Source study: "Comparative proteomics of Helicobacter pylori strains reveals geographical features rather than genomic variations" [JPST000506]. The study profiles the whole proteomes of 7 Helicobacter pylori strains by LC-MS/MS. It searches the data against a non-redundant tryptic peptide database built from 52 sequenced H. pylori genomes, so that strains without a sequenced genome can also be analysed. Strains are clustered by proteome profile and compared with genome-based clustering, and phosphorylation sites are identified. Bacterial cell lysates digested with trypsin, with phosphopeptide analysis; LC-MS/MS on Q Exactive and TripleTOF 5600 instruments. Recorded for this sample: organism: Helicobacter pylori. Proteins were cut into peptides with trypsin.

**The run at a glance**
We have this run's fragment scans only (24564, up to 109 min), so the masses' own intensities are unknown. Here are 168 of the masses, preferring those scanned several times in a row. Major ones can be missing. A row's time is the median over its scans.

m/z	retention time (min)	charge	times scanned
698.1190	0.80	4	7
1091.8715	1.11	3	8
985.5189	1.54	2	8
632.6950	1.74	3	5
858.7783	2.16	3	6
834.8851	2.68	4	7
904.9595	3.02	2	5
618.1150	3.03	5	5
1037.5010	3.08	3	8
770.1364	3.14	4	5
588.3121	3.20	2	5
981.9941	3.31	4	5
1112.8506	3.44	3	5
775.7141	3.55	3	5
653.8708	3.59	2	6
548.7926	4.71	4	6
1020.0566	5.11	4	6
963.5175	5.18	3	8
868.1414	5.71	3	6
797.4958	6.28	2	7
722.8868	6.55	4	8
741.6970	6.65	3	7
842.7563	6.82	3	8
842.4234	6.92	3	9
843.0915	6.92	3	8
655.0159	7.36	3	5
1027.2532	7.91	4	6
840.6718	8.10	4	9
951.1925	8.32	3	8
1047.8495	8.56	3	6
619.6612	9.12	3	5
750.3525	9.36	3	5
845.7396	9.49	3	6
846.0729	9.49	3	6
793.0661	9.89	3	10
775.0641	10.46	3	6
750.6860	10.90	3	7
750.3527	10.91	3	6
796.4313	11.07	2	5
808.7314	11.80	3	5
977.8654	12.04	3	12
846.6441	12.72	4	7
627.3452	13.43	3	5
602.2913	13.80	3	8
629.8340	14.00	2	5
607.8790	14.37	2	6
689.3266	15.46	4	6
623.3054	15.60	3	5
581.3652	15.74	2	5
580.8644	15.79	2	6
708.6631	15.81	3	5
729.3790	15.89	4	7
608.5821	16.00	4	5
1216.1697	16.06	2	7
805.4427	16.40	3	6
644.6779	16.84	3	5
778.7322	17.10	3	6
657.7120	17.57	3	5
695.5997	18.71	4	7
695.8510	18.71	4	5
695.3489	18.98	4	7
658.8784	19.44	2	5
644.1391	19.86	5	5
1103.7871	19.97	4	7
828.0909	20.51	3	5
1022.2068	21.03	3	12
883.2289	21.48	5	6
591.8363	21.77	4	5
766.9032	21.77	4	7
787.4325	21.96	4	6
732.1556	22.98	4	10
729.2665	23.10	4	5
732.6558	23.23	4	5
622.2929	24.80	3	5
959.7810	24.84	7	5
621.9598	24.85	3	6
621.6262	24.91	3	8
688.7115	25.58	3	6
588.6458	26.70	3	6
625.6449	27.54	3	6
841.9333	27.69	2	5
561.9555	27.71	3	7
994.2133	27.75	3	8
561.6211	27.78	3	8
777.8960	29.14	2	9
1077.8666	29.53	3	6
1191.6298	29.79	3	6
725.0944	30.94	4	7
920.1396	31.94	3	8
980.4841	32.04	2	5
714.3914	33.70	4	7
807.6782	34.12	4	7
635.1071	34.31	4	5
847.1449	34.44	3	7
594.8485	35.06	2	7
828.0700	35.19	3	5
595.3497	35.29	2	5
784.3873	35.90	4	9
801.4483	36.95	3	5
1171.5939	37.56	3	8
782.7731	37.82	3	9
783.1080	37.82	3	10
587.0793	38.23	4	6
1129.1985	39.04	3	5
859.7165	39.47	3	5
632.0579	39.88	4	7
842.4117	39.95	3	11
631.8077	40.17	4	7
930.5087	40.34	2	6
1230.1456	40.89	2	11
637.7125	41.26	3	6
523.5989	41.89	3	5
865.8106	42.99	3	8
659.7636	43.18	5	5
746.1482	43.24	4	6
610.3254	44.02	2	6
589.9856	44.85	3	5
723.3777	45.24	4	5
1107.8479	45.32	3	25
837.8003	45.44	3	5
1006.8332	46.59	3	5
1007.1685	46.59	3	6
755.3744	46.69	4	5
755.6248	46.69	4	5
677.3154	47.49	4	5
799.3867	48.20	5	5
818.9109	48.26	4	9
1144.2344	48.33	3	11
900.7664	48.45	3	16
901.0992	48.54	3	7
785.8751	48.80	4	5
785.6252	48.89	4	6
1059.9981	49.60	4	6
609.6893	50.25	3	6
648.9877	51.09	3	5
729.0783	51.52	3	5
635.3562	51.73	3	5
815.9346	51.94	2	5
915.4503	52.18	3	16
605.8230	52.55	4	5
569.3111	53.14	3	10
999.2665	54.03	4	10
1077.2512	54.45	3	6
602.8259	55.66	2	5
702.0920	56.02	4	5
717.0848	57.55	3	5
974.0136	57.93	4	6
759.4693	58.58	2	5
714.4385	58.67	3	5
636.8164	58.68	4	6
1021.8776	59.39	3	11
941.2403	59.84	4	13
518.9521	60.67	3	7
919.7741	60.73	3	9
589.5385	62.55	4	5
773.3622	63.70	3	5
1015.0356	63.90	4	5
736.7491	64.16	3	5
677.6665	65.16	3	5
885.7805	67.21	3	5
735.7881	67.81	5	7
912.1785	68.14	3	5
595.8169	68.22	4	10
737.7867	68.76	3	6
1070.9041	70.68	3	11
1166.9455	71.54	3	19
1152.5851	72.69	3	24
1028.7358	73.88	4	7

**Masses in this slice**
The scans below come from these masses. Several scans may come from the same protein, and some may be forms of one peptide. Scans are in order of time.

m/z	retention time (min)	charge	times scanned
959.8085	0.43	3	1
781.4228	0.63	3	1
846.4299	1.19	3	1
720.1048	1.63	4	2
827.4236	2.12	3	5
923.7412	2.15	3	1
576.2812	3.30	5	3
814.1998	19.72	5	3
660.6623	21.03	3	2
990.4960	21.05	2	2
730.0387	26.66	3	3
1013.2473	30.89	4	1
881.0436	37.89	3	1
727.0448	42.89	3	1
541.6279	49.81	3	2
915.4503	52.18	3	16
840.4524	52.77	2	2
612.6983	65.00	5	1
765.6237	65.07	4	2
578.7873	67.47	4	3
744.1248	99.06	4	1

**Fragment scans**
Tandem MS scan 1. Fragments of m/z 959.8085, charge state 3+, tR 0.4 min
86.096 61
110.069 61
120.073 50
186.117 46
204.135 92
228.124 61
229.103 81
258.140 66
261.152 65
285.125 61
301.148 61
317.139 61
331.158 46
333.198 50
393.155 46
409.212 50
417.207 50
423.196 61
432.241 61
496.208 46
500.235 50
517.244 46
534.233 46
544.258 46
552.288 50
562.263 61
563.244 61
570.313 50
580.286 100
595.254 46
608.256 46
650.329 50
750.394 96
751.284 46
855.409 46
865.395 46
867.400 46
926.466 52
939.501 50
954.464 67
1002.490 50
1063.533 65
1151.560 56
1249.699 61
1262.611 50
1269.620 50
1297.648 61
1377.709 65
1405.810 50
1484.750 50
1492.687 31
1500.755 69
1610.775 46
What it could be:
#1 INNTHFQFLFDFGMRMNFGKLDGK - probable, 90%
Assignments: 86.096 imm(L/I) | 110.069 imm(H) | 204.135 y2 | 301.148 y3-18 | 432.241 y4 | 552.288 a5 | 562.263 b5-18 | 580.286 b5 | 855.409 b7 | 1002.490 b8 | 1262.611 b10 | 1500.755 y13

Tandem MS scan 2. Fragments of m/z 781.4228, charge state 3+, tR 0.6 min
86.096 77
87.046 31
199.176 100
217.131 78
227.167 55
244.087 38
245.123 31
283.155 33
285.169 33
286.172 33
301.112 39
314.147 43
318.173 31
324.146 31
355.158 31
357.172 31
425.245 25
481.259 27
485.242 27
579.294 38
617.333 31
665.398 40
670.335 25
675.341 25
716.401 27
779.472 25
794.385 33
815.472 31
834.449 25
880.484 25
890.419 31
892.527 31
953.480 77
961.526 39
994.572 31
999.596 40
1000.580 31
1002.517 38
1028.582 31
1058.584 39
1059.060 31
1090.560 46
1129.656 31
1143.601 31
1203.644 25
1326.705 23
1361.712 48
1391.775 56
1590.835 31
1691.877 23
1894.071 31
What it could be:
#1 LLIDQGIEVSALHFNIGFGGNK - probable, 90%
Assignments: 86.096 imm(L/I) | 318.173 y3 | 579.294 y6 | 675.341 y7-17 | 880.484 y17^2 | 953.480 y9 | 1090.560 y10 | 1203.644 y11 | 1361.712 y13

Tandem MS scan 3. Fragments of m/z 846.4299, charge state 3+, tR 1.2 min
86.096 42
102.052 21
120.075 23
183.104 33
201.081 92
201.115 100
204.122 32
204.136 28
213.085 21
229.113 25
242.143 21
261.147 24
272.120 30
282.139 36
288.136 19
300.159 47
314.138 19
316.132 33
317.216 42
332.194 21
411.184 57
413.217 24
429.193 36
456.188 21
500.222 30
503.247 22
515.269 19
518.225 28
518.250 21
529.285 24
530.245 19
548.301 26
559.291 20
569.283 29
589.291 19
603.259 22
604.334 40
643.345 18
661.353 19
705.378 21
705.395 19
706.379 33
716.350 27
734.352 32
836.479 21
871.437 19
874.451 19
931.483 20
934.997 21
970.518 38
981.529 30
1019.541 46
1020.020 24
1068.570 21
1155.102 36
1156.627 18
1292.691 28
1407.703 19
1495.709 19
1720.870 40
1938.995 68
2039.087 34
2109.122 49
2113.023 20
What it could be: unassigned

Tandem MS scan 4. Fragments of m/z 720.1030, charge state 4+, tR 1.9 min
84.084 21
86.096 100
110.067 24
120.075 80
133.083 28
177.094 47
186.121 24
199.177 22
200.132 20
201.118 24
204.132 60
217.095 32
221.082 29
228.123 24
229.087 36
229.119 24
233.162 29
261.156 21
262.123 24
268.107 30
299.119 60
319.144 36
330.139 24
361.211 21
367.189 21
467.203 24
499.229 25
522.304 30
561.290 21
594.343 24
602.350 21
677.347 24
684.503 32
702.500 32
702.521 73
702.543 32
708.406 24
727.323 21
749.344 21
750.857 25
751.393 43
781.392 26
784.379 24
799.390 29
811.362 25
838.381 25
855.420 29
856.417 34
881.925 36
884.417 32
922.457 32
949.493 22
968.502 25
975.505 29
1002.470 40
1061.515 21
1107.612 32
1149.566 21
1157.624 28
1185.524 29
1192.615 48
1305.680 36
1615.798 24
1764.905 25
Same neutral mass as scan 1, at another charge. Shared peaks include scan 1's b7, b8 and y2.
What it could be:
#1 INNTHFQFLFDFGMRMNFGKLDGK - probable, 90%
Assignments: 86.096 imm(L/I) | 204.132 y2 | 677.347 y12^2 | 799.390 y14-18^2 | 838.381 b7-17 | 855.420 b7 | 881.925 y15^2 | 1002.470 b8 | 1149.566 y19^2 | 1615.798 y14

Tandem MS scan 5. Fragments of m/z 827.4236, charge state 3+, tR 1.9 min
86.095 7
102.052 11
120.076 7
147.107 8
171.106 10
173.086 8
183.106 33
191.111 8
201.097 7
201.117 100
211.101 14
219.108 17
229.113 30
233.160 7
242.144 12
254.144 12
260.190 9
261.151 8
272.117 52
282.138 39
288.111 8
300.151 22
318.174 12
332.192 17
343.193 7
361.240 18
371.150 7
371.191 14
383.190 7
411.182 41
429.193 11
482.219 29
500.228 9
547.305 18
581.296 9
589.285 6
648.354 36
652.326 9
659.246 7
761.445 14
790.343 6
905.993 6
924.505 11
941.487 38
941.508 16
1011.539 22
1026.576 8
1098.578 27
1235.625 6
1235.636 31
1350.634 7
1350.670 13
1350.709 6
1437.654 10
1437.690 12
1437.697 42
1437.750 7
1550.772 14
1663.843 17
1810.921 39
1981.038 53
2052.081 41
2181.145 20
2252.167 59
What it could be:
#1 EVAEAVAFLLSDHSSYITGETLK - secure, 99%
Assignments: 86.095 imm(L/I) | 300.151 b3 | 361.240 y3 | 371.191 internal-VAEA | 411.182 b4-18 | 429.193 b4 | 482.219 b5-18 | 500.228 b5 | 547.305 y5 | 581.296 b6-18 | 648.354 y6 | 652.326 b7-18 | 761.445 y7 | 924.505 y8 | 941.487 y17^2 | 1011.539 y9 | 1098.578 y10 | 1235.625 y11 | 1350.670 y12 | 1437.690 y13 | 1550.772 y14 | 1663.843 y15 | 1810.921 y16 | 1981.038 y18 | 2052.081 y19 | 2181.145 y20 | 2252.167 y21

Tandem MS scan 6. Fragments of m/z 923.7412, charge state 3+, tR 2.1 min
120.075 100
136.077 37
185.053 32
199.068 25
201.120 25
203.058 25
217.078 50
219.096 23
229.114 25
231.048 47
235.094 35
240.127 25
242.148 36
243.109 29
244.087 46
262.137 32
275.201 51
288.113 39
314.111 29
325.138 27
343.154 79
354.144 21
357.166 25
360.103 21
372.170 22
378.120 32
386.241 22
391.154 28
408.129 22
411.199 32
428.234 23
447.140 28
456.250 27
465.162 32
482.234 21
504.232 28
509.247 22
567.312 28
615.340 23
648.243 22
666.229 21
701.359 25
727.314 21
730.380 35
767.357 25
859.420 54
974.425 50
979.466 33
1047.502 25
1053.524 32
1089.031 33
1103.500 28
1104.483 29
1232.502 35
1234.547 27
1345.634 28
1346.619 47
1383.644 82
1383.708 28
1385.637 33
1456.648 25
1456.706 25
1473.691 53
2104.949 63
What it could be:
#1 DDFSEAFGGELQQLEEDEYYEKK - probable, 90%
Assignments: 136.077 imm(Y) | 386.241 y3-18 | 465.162 b4 | 567.312 y4 | 730.380 y5 | 859.420 y6 | 979.466 y16^2 | 1103.500 y8 | 1345.634 y10 | 1456.648 y11-17 | 1473.691 y11 | 2104.949 y17

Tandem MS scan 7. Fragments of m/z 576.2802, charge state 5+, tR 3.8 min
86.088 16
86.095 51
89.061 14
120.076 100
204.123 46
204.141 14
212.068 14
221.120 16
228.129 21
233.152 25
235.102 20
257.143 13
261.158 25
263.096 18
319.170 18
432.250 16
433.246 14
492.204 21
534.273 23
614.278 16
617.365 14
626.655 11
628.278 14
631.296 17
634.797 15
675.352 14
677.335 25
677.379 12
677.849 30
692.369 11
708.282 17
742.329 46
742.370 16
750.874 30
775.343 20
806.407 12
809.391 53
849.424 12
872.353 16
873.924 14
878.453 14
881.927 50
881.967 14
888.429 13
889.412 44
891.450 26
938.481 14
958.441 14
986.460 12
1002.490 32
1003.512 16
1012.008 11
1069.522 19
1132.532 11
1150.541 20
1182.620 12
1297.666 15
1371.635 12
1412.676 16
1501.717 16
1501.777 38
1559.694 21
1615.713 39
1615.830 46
Same neutral mass as scan 4, in a different charge state, but 2 min later. The peaks in common include scan 4's b8, y12^2 and y15^2.
What it could be:
#1 INNTHFQFLFDFGMRMNFGKLDGK - probable, 90%
Assignments: 86.095 imm(L/I) | 432.250 y4 | 617.365 y6 | 677.335 y12^2 | 742.370 y13-17^2 | 750.874 y13^2 | 881.927 y15^2 | 938.481 y16^2 | 1002.490 b8 | 1003.512 y17-17^2 | 1012.008 y17^2 | 1150.541 b19-18^2

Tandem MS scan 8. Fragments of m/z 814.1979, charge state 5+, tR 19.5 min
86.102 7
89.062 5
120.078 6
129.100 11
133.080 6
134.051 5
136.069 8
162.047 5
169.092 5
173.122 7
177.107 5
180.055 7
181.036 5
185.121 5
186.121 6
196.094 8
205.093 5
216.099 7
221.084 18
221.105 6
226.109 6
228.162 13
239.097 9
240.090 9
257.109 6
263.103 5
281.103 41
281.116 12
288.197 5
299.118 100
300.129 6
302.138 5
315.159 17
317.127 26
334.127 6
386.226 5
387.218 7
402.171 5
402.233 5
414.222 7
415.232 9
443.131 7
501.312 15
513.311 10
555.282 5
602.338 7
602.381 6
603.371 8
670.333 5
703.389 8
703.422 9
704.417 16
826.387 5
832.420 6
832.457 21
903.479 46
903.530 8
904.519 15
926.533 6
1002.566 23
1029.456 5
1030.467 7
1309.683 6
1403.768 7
What it could be: no confident match

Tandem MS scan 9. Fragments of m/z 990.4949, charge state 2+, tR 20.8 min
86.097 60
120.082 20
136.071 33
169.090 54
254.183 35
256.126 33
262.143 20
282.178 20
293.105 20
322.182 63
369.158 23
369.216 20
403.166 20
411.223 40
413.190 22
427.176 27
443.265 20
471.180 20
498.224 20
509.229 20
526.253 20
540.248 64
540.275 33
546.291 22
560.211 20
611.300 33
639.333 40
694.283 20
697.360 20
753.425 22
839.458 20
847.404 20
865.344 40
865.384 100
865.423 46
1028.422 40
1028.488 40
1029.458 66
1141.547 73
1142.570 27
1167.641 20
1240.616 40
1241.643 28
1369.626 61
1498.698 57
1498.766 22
What it could be:
#1 LSPAIEEVLYPAMEDFR - probable, 90%
Assignments: 86.097 imm(L/I) | 120.082 imm(F) | 322.182 y2 | 369.216 b4 | 839.458 b8 | 865.384 y7 | 1141.547 y9 | 1240.616 y10 | 1369.626 y11 | 1498.698 y12

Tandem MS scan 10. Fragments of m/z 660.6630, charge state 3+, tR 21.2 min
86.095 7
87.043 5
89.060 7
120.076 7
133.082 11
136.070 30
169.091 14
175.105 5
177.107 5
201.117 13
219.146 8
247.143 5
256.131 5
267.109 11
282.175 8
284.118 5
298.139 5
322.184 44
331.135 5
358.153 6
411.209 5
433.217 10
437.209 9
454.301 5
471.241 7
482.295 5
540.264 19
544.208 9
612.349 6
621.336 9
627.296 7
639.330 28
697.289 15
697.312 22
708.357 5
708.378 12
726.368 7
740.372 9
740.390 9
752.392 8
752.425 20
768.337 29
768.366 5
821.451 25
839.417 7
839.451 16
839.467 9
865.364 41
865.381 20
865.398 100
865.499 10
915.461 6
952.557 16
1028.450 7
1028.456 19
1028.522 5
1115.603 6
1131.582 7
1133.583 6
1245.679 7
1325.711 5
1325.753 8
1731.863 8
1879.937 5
The same neutral mass as scan 9, at another charge and at about the same time. Shared peaks include scan 9's b8, y2 and y7.
What it could be:
#1 LSPAIEEVLYPAMEDFR - secure, 99%
Assignments: 86.095 imm(L/I) | 322.184 y2 | 437.209 y3 | 454.301 a5 | 471.241 internal-IEEV | 482.295 b5 | 540.264 internal-PAIEE | 544.208 internal-PAMED | 639.330 internal-PAIEEV | 697.289 y5 | 740.390 b7 | 768.337 y6 | 821.451 b8-18 | 839.451 b8 | 865.381 y7 | 1028.450 y8 | 1115.603 b10

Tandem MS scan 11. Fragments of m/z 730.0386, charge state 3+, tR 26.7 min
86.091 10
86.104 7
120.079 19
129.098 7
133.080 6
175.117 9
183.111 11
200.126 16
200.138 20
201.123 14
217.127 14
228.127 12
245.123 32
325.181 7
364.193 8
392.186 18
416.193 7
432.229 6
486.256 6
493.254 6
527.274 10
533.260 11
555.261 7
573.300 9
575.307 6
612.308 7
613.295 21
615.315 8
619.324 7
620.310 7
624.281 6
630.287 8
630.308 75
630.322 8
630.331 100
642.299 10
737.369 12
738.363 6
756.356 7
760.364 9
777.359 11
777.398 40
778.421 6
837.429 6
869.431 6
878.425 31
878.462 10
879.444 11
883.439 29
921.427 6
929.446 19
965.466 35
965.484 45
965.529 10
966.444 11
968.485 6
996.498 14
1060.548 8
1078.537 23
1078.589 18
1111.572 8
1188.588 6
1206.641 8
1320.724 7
What it could be:
#1 NLPFFYSLQLSTFPTQER - secure, 99%
Assignments: 120.079 imm(F) | 175.117 y1 | 200.138 a2 | 325.181 b3 | 533.260 y4 | 612.308 y5-18 | 613.295 y5-17 | 619.324 b5 | 630.322 y5 | 760.364 y6-17 | 777.398 y6 | 869.431 b7 | 878.425 y7 | 965.466 y8 | 965.484 b8-17 | 1060.548 y9-18 | 1078.537 y9 | 1188.588 y10-18 | 1206.641 b10-17

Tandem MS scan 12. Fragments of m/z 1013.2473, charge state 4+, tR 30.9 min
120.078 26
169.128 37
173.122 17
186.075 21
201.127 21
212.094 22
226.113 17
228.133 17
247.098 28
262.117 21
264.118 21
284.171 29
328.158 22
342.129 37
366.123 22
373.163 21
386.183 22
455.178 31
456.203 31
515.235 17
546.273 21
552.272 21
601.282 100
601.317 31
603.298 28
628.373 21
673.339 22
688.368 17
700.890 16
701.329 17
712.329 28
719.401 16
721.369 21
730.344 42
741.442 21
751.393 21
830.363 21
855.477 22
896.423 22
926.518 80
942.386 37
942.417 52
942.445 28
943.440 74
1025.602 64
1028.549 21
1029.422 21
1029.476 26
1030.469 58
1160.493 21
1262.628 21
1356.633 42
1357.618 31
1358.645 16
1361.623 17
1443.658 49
What it could be:
#1 KLEGLSLNAVFNNVFNQQYIDQASPVMSPDEPNQDK - favoured, 65%
#2 KLEGLSLNAVFNNVFNKQYIDQASPVMSPDEPNQDK - outside chance, 20%
#3 KLEGLSLNAVFNNVFNQQYINQASPVMSPDEPNQDK via the M+1 peak - outside chance, 5%
Assignments (top candidate): 120.078 imm(F) | 342.129 internal-PDE | 515.235 y9^2 | 601.282 y5 | 628.373 b6 | 700.890 b13^2 | 712.329 y6-18 | 730.344 y6 | 741.442 b7 | 855.477 b8 | 926.518 b9 | 942.417 y8 | 1025.602 b10 | 1160.493 y10 | 1356.633 y12 | 1443.658 y13

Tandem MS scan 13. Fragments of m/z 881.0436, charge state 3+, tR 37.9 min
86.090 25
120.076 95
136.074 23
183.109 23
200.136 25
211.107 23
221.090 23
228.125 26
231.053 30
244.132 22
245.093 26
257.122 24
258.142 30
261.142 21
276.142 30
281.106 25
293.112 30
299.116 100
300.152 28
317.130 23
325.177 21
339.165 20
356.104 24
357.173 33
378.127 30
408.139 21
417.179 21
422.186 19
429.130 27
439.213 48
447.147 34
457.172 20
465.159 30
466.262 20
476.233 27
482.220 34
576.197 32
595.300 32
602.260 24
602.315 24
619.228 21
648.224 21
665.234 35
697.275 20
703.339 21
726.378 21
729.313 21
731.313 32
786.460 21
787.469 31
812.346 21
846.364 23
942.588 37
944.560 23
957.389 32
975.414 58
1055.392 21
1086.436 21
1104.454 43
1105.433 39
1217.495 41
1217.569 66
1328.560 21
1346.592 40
Compared with scan 6, this peptide measures about 128.09 Da lighter. The peaks in common include that scan's b4. Shifted by that mass: scan 6's y4 to 439.213 (y3 here), y6 to 731.313 (y5 here).
What it could be:
#1 DDFSEAFGGELQQLEEDEYYEK - probable, 90%
Assignments: 136.074 imm(Y) | 211.107 y3-18^2 | 258.142 y2-18 | 300.152 internal-GEL | 357.173 internal-GGEL | 378.127 b3 | 408.139 internal-DEY | 422.186 y3-17 | 439.213 y3 | 447.147 b4-18 | 465.159 b4 | 576.197 b5-18 | 665.234 b6 | 731.313 y5 | 846.364 y6 | 957.389 y7-18 | 1055.392 b10 | 1086.436 y8-18 | 1104.454 y8 | 1217.495 y9 | 1328.560 y10-17

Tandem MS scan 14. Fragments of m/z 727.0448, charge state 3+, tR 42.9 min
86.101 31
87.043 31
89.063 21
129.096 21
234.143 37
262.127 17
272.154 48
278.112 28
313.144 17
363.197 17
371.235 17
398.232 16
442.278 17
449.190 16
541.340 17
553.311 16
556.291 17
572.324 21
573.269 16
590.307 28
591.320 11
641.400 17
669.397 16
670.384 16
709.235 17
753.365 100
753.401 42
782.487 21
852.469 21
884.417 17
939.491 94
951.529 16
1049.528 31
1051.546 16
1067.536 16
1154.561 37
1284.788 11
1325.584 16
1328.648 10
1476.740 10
What it could be:
#1 TGLVQGIIDQSQSVYNELSK - probable, 90%
Assignments: 234.143 y2 | 278.112 internal-YN | 371.235 b4 | 590.307 y5 | 641.400 a7 | 669.397 b7 | 753.365 y6 | 782.487 b8 | 939.491 y8 | 1049.528 y9-18 | 1067.536 y9 | 1154.561 y10

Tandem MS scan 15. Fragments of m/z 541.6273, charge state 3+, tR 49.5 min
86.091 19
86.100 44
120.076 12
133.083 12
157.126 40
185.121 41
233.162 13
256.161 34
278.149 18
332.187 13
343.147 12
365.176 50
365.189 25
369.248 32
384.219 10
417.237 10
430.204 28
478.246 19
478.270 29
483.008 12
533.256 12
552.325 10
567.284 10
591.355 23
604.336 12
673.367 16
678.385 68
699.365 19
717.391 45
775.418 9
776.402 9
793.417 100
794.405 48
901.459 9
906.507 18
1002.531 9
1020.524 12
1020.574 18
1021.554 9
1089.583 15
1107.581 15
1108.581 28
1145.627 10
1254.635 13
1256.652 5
What it could be:
#1 ALALFSGGLDSLLSMK - secure, 99%
Assignments: 256.161 b3 | 278.149 y2 | 365.189 y3 | 369.248 b4 | 478.270 y4 | 591.355 y5 | 678.385 y6 | 717.391 b8 | 793.417 y7 | 906.507 y8 | 1002.531 y10-18 | 1020.524 y10 | 1107.581 y11 | 1145.627 b12 | 1254.635 y12

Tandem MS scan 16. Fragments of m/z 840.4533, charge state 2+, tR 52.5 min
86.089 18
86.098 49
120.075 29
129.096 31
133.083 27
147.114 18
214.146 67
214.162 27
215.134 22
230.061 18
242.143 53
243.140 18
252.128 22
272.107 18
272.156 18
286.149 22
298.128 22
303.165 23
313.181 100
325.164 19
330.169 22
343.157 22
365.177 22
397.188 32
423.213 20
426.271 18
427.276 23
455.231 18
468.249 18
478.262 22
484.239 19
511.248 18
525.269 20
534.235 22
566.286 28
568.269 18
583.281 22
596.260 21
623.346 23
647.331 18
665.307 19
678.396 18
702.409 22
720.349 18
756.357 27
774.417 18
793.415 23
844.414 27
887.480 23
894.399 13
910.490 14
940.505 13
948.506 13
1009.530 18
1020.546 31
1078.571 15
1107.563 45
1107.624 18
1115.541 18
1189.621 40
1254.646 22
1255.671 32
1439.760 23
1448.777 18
Relative to scan 15, the neutral mass is about 57.03 Da heavier. Recurring here: scan 15's y4, y6, y7, y10, y11 and y12. Moved by the same mass: scan 15's b4 to 426.271, b8 to 774.417.
What it could be:
#1 [+57.0215]-ALALFSGGLDSLLSMK - favoured, 75%
#2 another sequence or form - outside chance, 25%
Assignments: 86.098 imm(L/I) | 147.114 y1 | 313.181 b3 | 426.271 b4 | 478.262 y4 | 678.396 y6 | 774.417 b8 | 793.415 y7 | 1020.546 y10 | 1107.563 y11 | 1254.646 y12

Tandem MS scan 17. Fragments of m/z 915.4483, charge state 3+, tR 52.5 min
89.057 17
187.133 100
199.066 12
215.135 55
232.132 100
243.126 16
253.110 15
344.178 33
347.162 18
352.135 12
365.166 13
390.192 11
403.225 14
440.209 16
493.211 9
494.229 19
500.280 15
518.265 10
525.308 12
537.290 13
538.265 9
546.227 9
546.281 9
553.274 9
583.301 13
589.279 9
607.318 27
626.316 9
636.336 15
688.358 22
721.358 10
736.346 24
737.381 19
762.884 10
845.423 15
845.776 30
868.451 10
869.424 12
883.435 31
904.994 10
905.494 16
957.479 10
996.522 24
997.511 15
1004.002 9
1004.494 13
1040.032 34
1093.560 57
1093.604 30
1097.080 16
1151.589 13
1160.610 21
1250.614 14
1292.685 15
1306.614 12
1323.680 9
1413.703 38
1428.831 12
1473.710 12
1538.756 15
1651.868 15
What it could be: no confident match

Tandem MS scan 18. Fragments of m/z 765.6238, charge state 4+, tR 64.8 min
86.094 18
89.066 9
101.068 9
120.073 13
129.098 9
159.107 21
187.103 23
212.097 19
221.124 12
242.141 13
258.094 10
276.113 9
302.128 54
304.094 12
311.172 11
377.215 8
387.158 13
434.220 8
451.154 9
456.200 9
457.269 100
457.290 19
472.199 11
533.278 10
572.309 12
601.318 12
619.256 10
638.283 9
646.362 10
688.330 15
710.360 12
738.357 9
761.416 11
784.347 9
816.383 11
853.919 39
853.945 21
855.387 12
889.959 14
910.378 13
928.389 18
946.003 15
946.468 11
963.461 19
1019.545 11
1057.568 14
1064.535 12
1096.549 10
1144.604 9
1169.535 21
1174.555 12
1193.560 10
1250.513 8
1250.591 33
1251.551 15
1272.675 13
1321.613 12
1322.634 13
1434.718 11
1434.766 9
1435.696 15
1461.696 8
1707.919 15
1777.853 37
What it could be:
#1 SVDMGFFSGIQLAGETFQSTLRDDPNVK - probable, 90%
Assignments: 86.094 imm(L/I) | 311.172 internal-PNV | 457.269 y4 | 572.309 y5 | 619.256 b6-18 | 710.360 y12^2 | 784.347 b7 | 853.919 y15^2 | 910.378 b9-18 | 928.389 b9 | 1057.568 y9 | 1144.604 y10 | 1169.535 b11 | 1272.675 y11 | 1777.853 y16

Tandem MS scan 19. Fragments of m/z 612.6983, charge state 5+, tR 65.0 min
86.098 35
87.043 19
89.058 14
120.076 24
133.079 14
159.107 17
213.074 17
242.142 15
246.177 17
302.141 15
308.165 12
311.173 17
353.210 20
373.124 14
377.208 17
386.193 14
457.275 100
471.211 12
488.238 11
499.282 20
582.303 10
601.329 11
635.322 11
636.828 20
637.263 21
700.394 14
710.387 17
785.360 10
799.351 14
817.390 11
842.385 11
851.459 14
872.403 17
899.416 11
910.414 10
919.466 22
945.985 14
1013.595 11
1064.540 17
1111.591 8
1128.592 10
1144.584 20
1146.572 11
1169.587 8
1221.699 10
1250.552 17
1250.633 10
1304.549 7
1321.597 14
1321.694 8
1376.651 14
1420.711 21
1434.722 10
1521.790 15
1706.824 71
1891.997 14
What it could be:
#1 SVDMGFFSGIQLAGETFQSTLRDDPNVK - probable, 90%
Assignments: 246.177 y2 | 457.275 y4 | 636.828 y11^2 | 637.263 b6 | 945.985 y17^2 | 1144.584 y10 | 1706.824 y15

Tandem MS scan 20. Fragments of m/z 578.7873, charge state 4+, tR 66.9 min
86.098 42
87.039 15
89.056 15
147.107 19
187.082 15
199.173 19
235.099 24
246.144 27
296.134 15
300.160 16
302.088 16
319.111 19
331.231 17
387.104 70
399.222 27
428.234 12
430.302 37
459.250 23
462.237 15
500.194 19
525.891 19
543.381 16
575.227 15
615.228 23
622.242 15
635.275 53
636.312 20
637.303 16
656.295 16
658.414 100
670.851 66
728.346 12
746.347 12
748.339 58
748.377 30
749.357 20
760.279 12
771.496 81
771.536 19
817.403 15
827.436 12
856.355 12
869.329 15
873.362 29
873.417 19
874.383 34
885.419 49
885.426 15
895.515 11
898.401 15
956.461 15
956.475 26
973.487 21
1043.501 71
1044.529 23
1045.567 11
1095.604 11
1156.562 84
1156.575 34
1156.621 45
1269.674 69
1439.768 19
What it could be:
#1 EYAQYKPYIIPYFTKEC[+57.0215]V - uncertain, 40%
#2 another sequence or form - uncertain, 60%
Assignments: 86.098 imm(L/I) | 636.312 y5 | 1043.501 b8 | 1156.575 y9 | 1269.674 b10

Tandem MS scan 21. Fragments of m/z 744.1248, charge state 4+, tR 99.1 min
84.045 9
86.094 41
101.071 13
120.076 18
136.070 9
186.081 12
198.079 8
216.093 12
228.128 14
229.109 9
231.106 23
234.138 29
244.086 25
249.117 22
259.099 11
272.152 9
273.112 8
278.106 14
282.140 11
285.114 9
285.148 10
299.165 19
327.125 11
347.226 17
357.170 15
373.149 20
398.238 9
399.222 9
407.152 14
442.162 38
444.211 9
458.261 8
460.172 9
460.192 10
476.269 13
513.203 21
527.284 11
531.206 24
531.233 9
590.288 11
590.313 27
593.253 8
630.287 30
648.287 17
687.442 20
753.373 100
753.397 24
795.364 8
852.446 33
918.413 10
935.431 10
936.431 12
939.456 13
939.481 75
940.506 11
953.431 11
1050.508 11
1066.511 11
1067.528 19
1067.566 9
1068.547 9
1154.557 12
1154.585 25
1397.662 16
Compared with scan 14, this peptide measures about 794.36 Da heavier. Recurring here: that scan's y5, y6, y8, y9 and y10.
What it could be:
#1 EFNSAVFTGLVQGIIDQSQSVYNELSK - secure, 99%
Assignments: 84.045 imm(E-18) | 86.094 imm(L/I) | 101.071 imm(Q) | 249.117 a2 | 347.226 y3 | 373.149 b3-18 | 398.238 internal-GLVQ | 399.222 internal-GIID | 407.152 internal-YNE | 458.261 y4-18 | 460.172 b4-18 | 476.269 y4 | 531.206 b5-18 | 590.313 y5 | 630.287 b6-18 | 648.287 b6 | 753.373 y6 | 795.364 b7 | 852.446 y7 | 935.431 b9-18 | 936.431 b9-18+i | 939.481 y8 | 953.431 b9 | 1050.508 y9-17 | 1066.511 b10 | 1067.528 y9 | 1154.557 y10 | 1154.585 y21-18^2 | 1397.662 y12

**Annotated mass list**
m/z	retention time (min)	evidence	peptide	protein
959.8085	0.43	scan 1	INNTHFQFLFDFGMRMNFGKLDGK	a variant or close relative of alpA
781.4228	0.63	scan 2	LLIDQGIEVSALHFNIGFGGNK	tRNA (5-methylaminomethyl-2-thiouridylate)-methyltransferase (A0A6F8EMU0)
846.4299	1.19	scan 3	unknown	-
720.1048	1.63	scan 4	INNTHFQFLFDFGMRMNFGKLDGK	a variant or close relative of alpA
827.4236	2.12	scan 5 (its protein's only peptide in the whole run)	EVAEAVAFLLSDHSSYITGETLK	3-oxoacyl-[acyl-carrier-protein] reductase (A0AB73QD14) (rests on one peptide)
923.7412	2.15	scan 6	DDFSEAFGGELQQLEEDEYYEKK	DUF342 domain-containing protein (A0A7K1P1X4)
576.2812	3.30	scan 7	INNTHFQFLFDFGMRMNFGKLDGK	a variant or close relative of alpA
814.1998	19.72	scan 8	unknown	-
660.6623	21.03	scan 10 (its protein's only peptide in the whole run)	LSPAIEEVLYPAMEDFR	ruvB (rests on one peptide)
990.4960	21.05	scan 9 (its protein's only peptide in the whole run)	LSPAIEEVLYPAMEDFR	ruvB (rests on one peptide)
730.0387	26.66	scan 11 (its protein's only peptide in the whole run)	NLPFFYSLQLSTFPTQER	ABC transporter permease (A0AAE7P6K7) (rests on one peptide)
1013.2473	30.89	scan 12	KLEGLSLNAVFNNVFNQQYIDQASPVMSPDEPNQDK (uncertain)	TonB-dependent receptor (A0A1Q9JC68), if the peptide is right
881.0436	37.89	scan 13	DDFSEAFGGELQQLEEDEYYEK	DUF342 domain-containing protein (A0A7K1P1X4)
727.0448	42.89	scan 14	TGLVQGIIDQSQSVYNELSK	a variant or close relative of alpA
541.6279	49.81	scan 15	ALALFSGGLDSLLSMK	tRNA (5-methylaminomethyl-2-thiouridylate)-methyltransferase (A0A6F8EMU0)
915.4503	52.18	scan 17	unknown	-
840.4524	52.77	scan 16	[+57.0215]-ALALFSGGLDSLLSMK (uncertain)	tRNA (5-methylaminomethyl-2-thiouridylate)-methyltransferase (A0A6F8EMU0), if the peptide is right
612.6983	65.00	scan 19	SVDMGFFSGIQLAGETFQSTLRDDPNVK	alpA
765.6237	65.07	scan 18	SVDMGFFSGIQLAGETFQSTLRDDPNVK	alpA
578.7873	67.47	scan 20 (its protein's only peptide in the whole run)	EYAQYKPYIIPYFTKEC[+57.0215]V (only a guess)	Lipoprotein (A0AAE7TRS9), if the peptide is right (rests on one peptide)
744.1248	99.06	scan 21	EFNSAVFTGLVQGIIDQSQSVYNELSK	a variant or close relative of alpA

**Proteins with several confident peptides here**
- Scans 1, 4, 7, 14, 18, 19 and 21: 4 peptides of Adhesin (alpA, A0PAQ8) or of its close relatives.
- Scans 2 and 15: 2 peptides of tRNA (5-methylaminomethyl-2-thiouridylate)-methyltransferase (A0A6F8EMU0). These scans cover residues 6-43 of its 350 residues. Scan 16 may belong here too.
- Scans 6 and 13: 2 peptides of DUF342 domain-containing protein (F7218_07645, A0A7K1P1X4). These scans cover residues 52-74 of its 614 residues.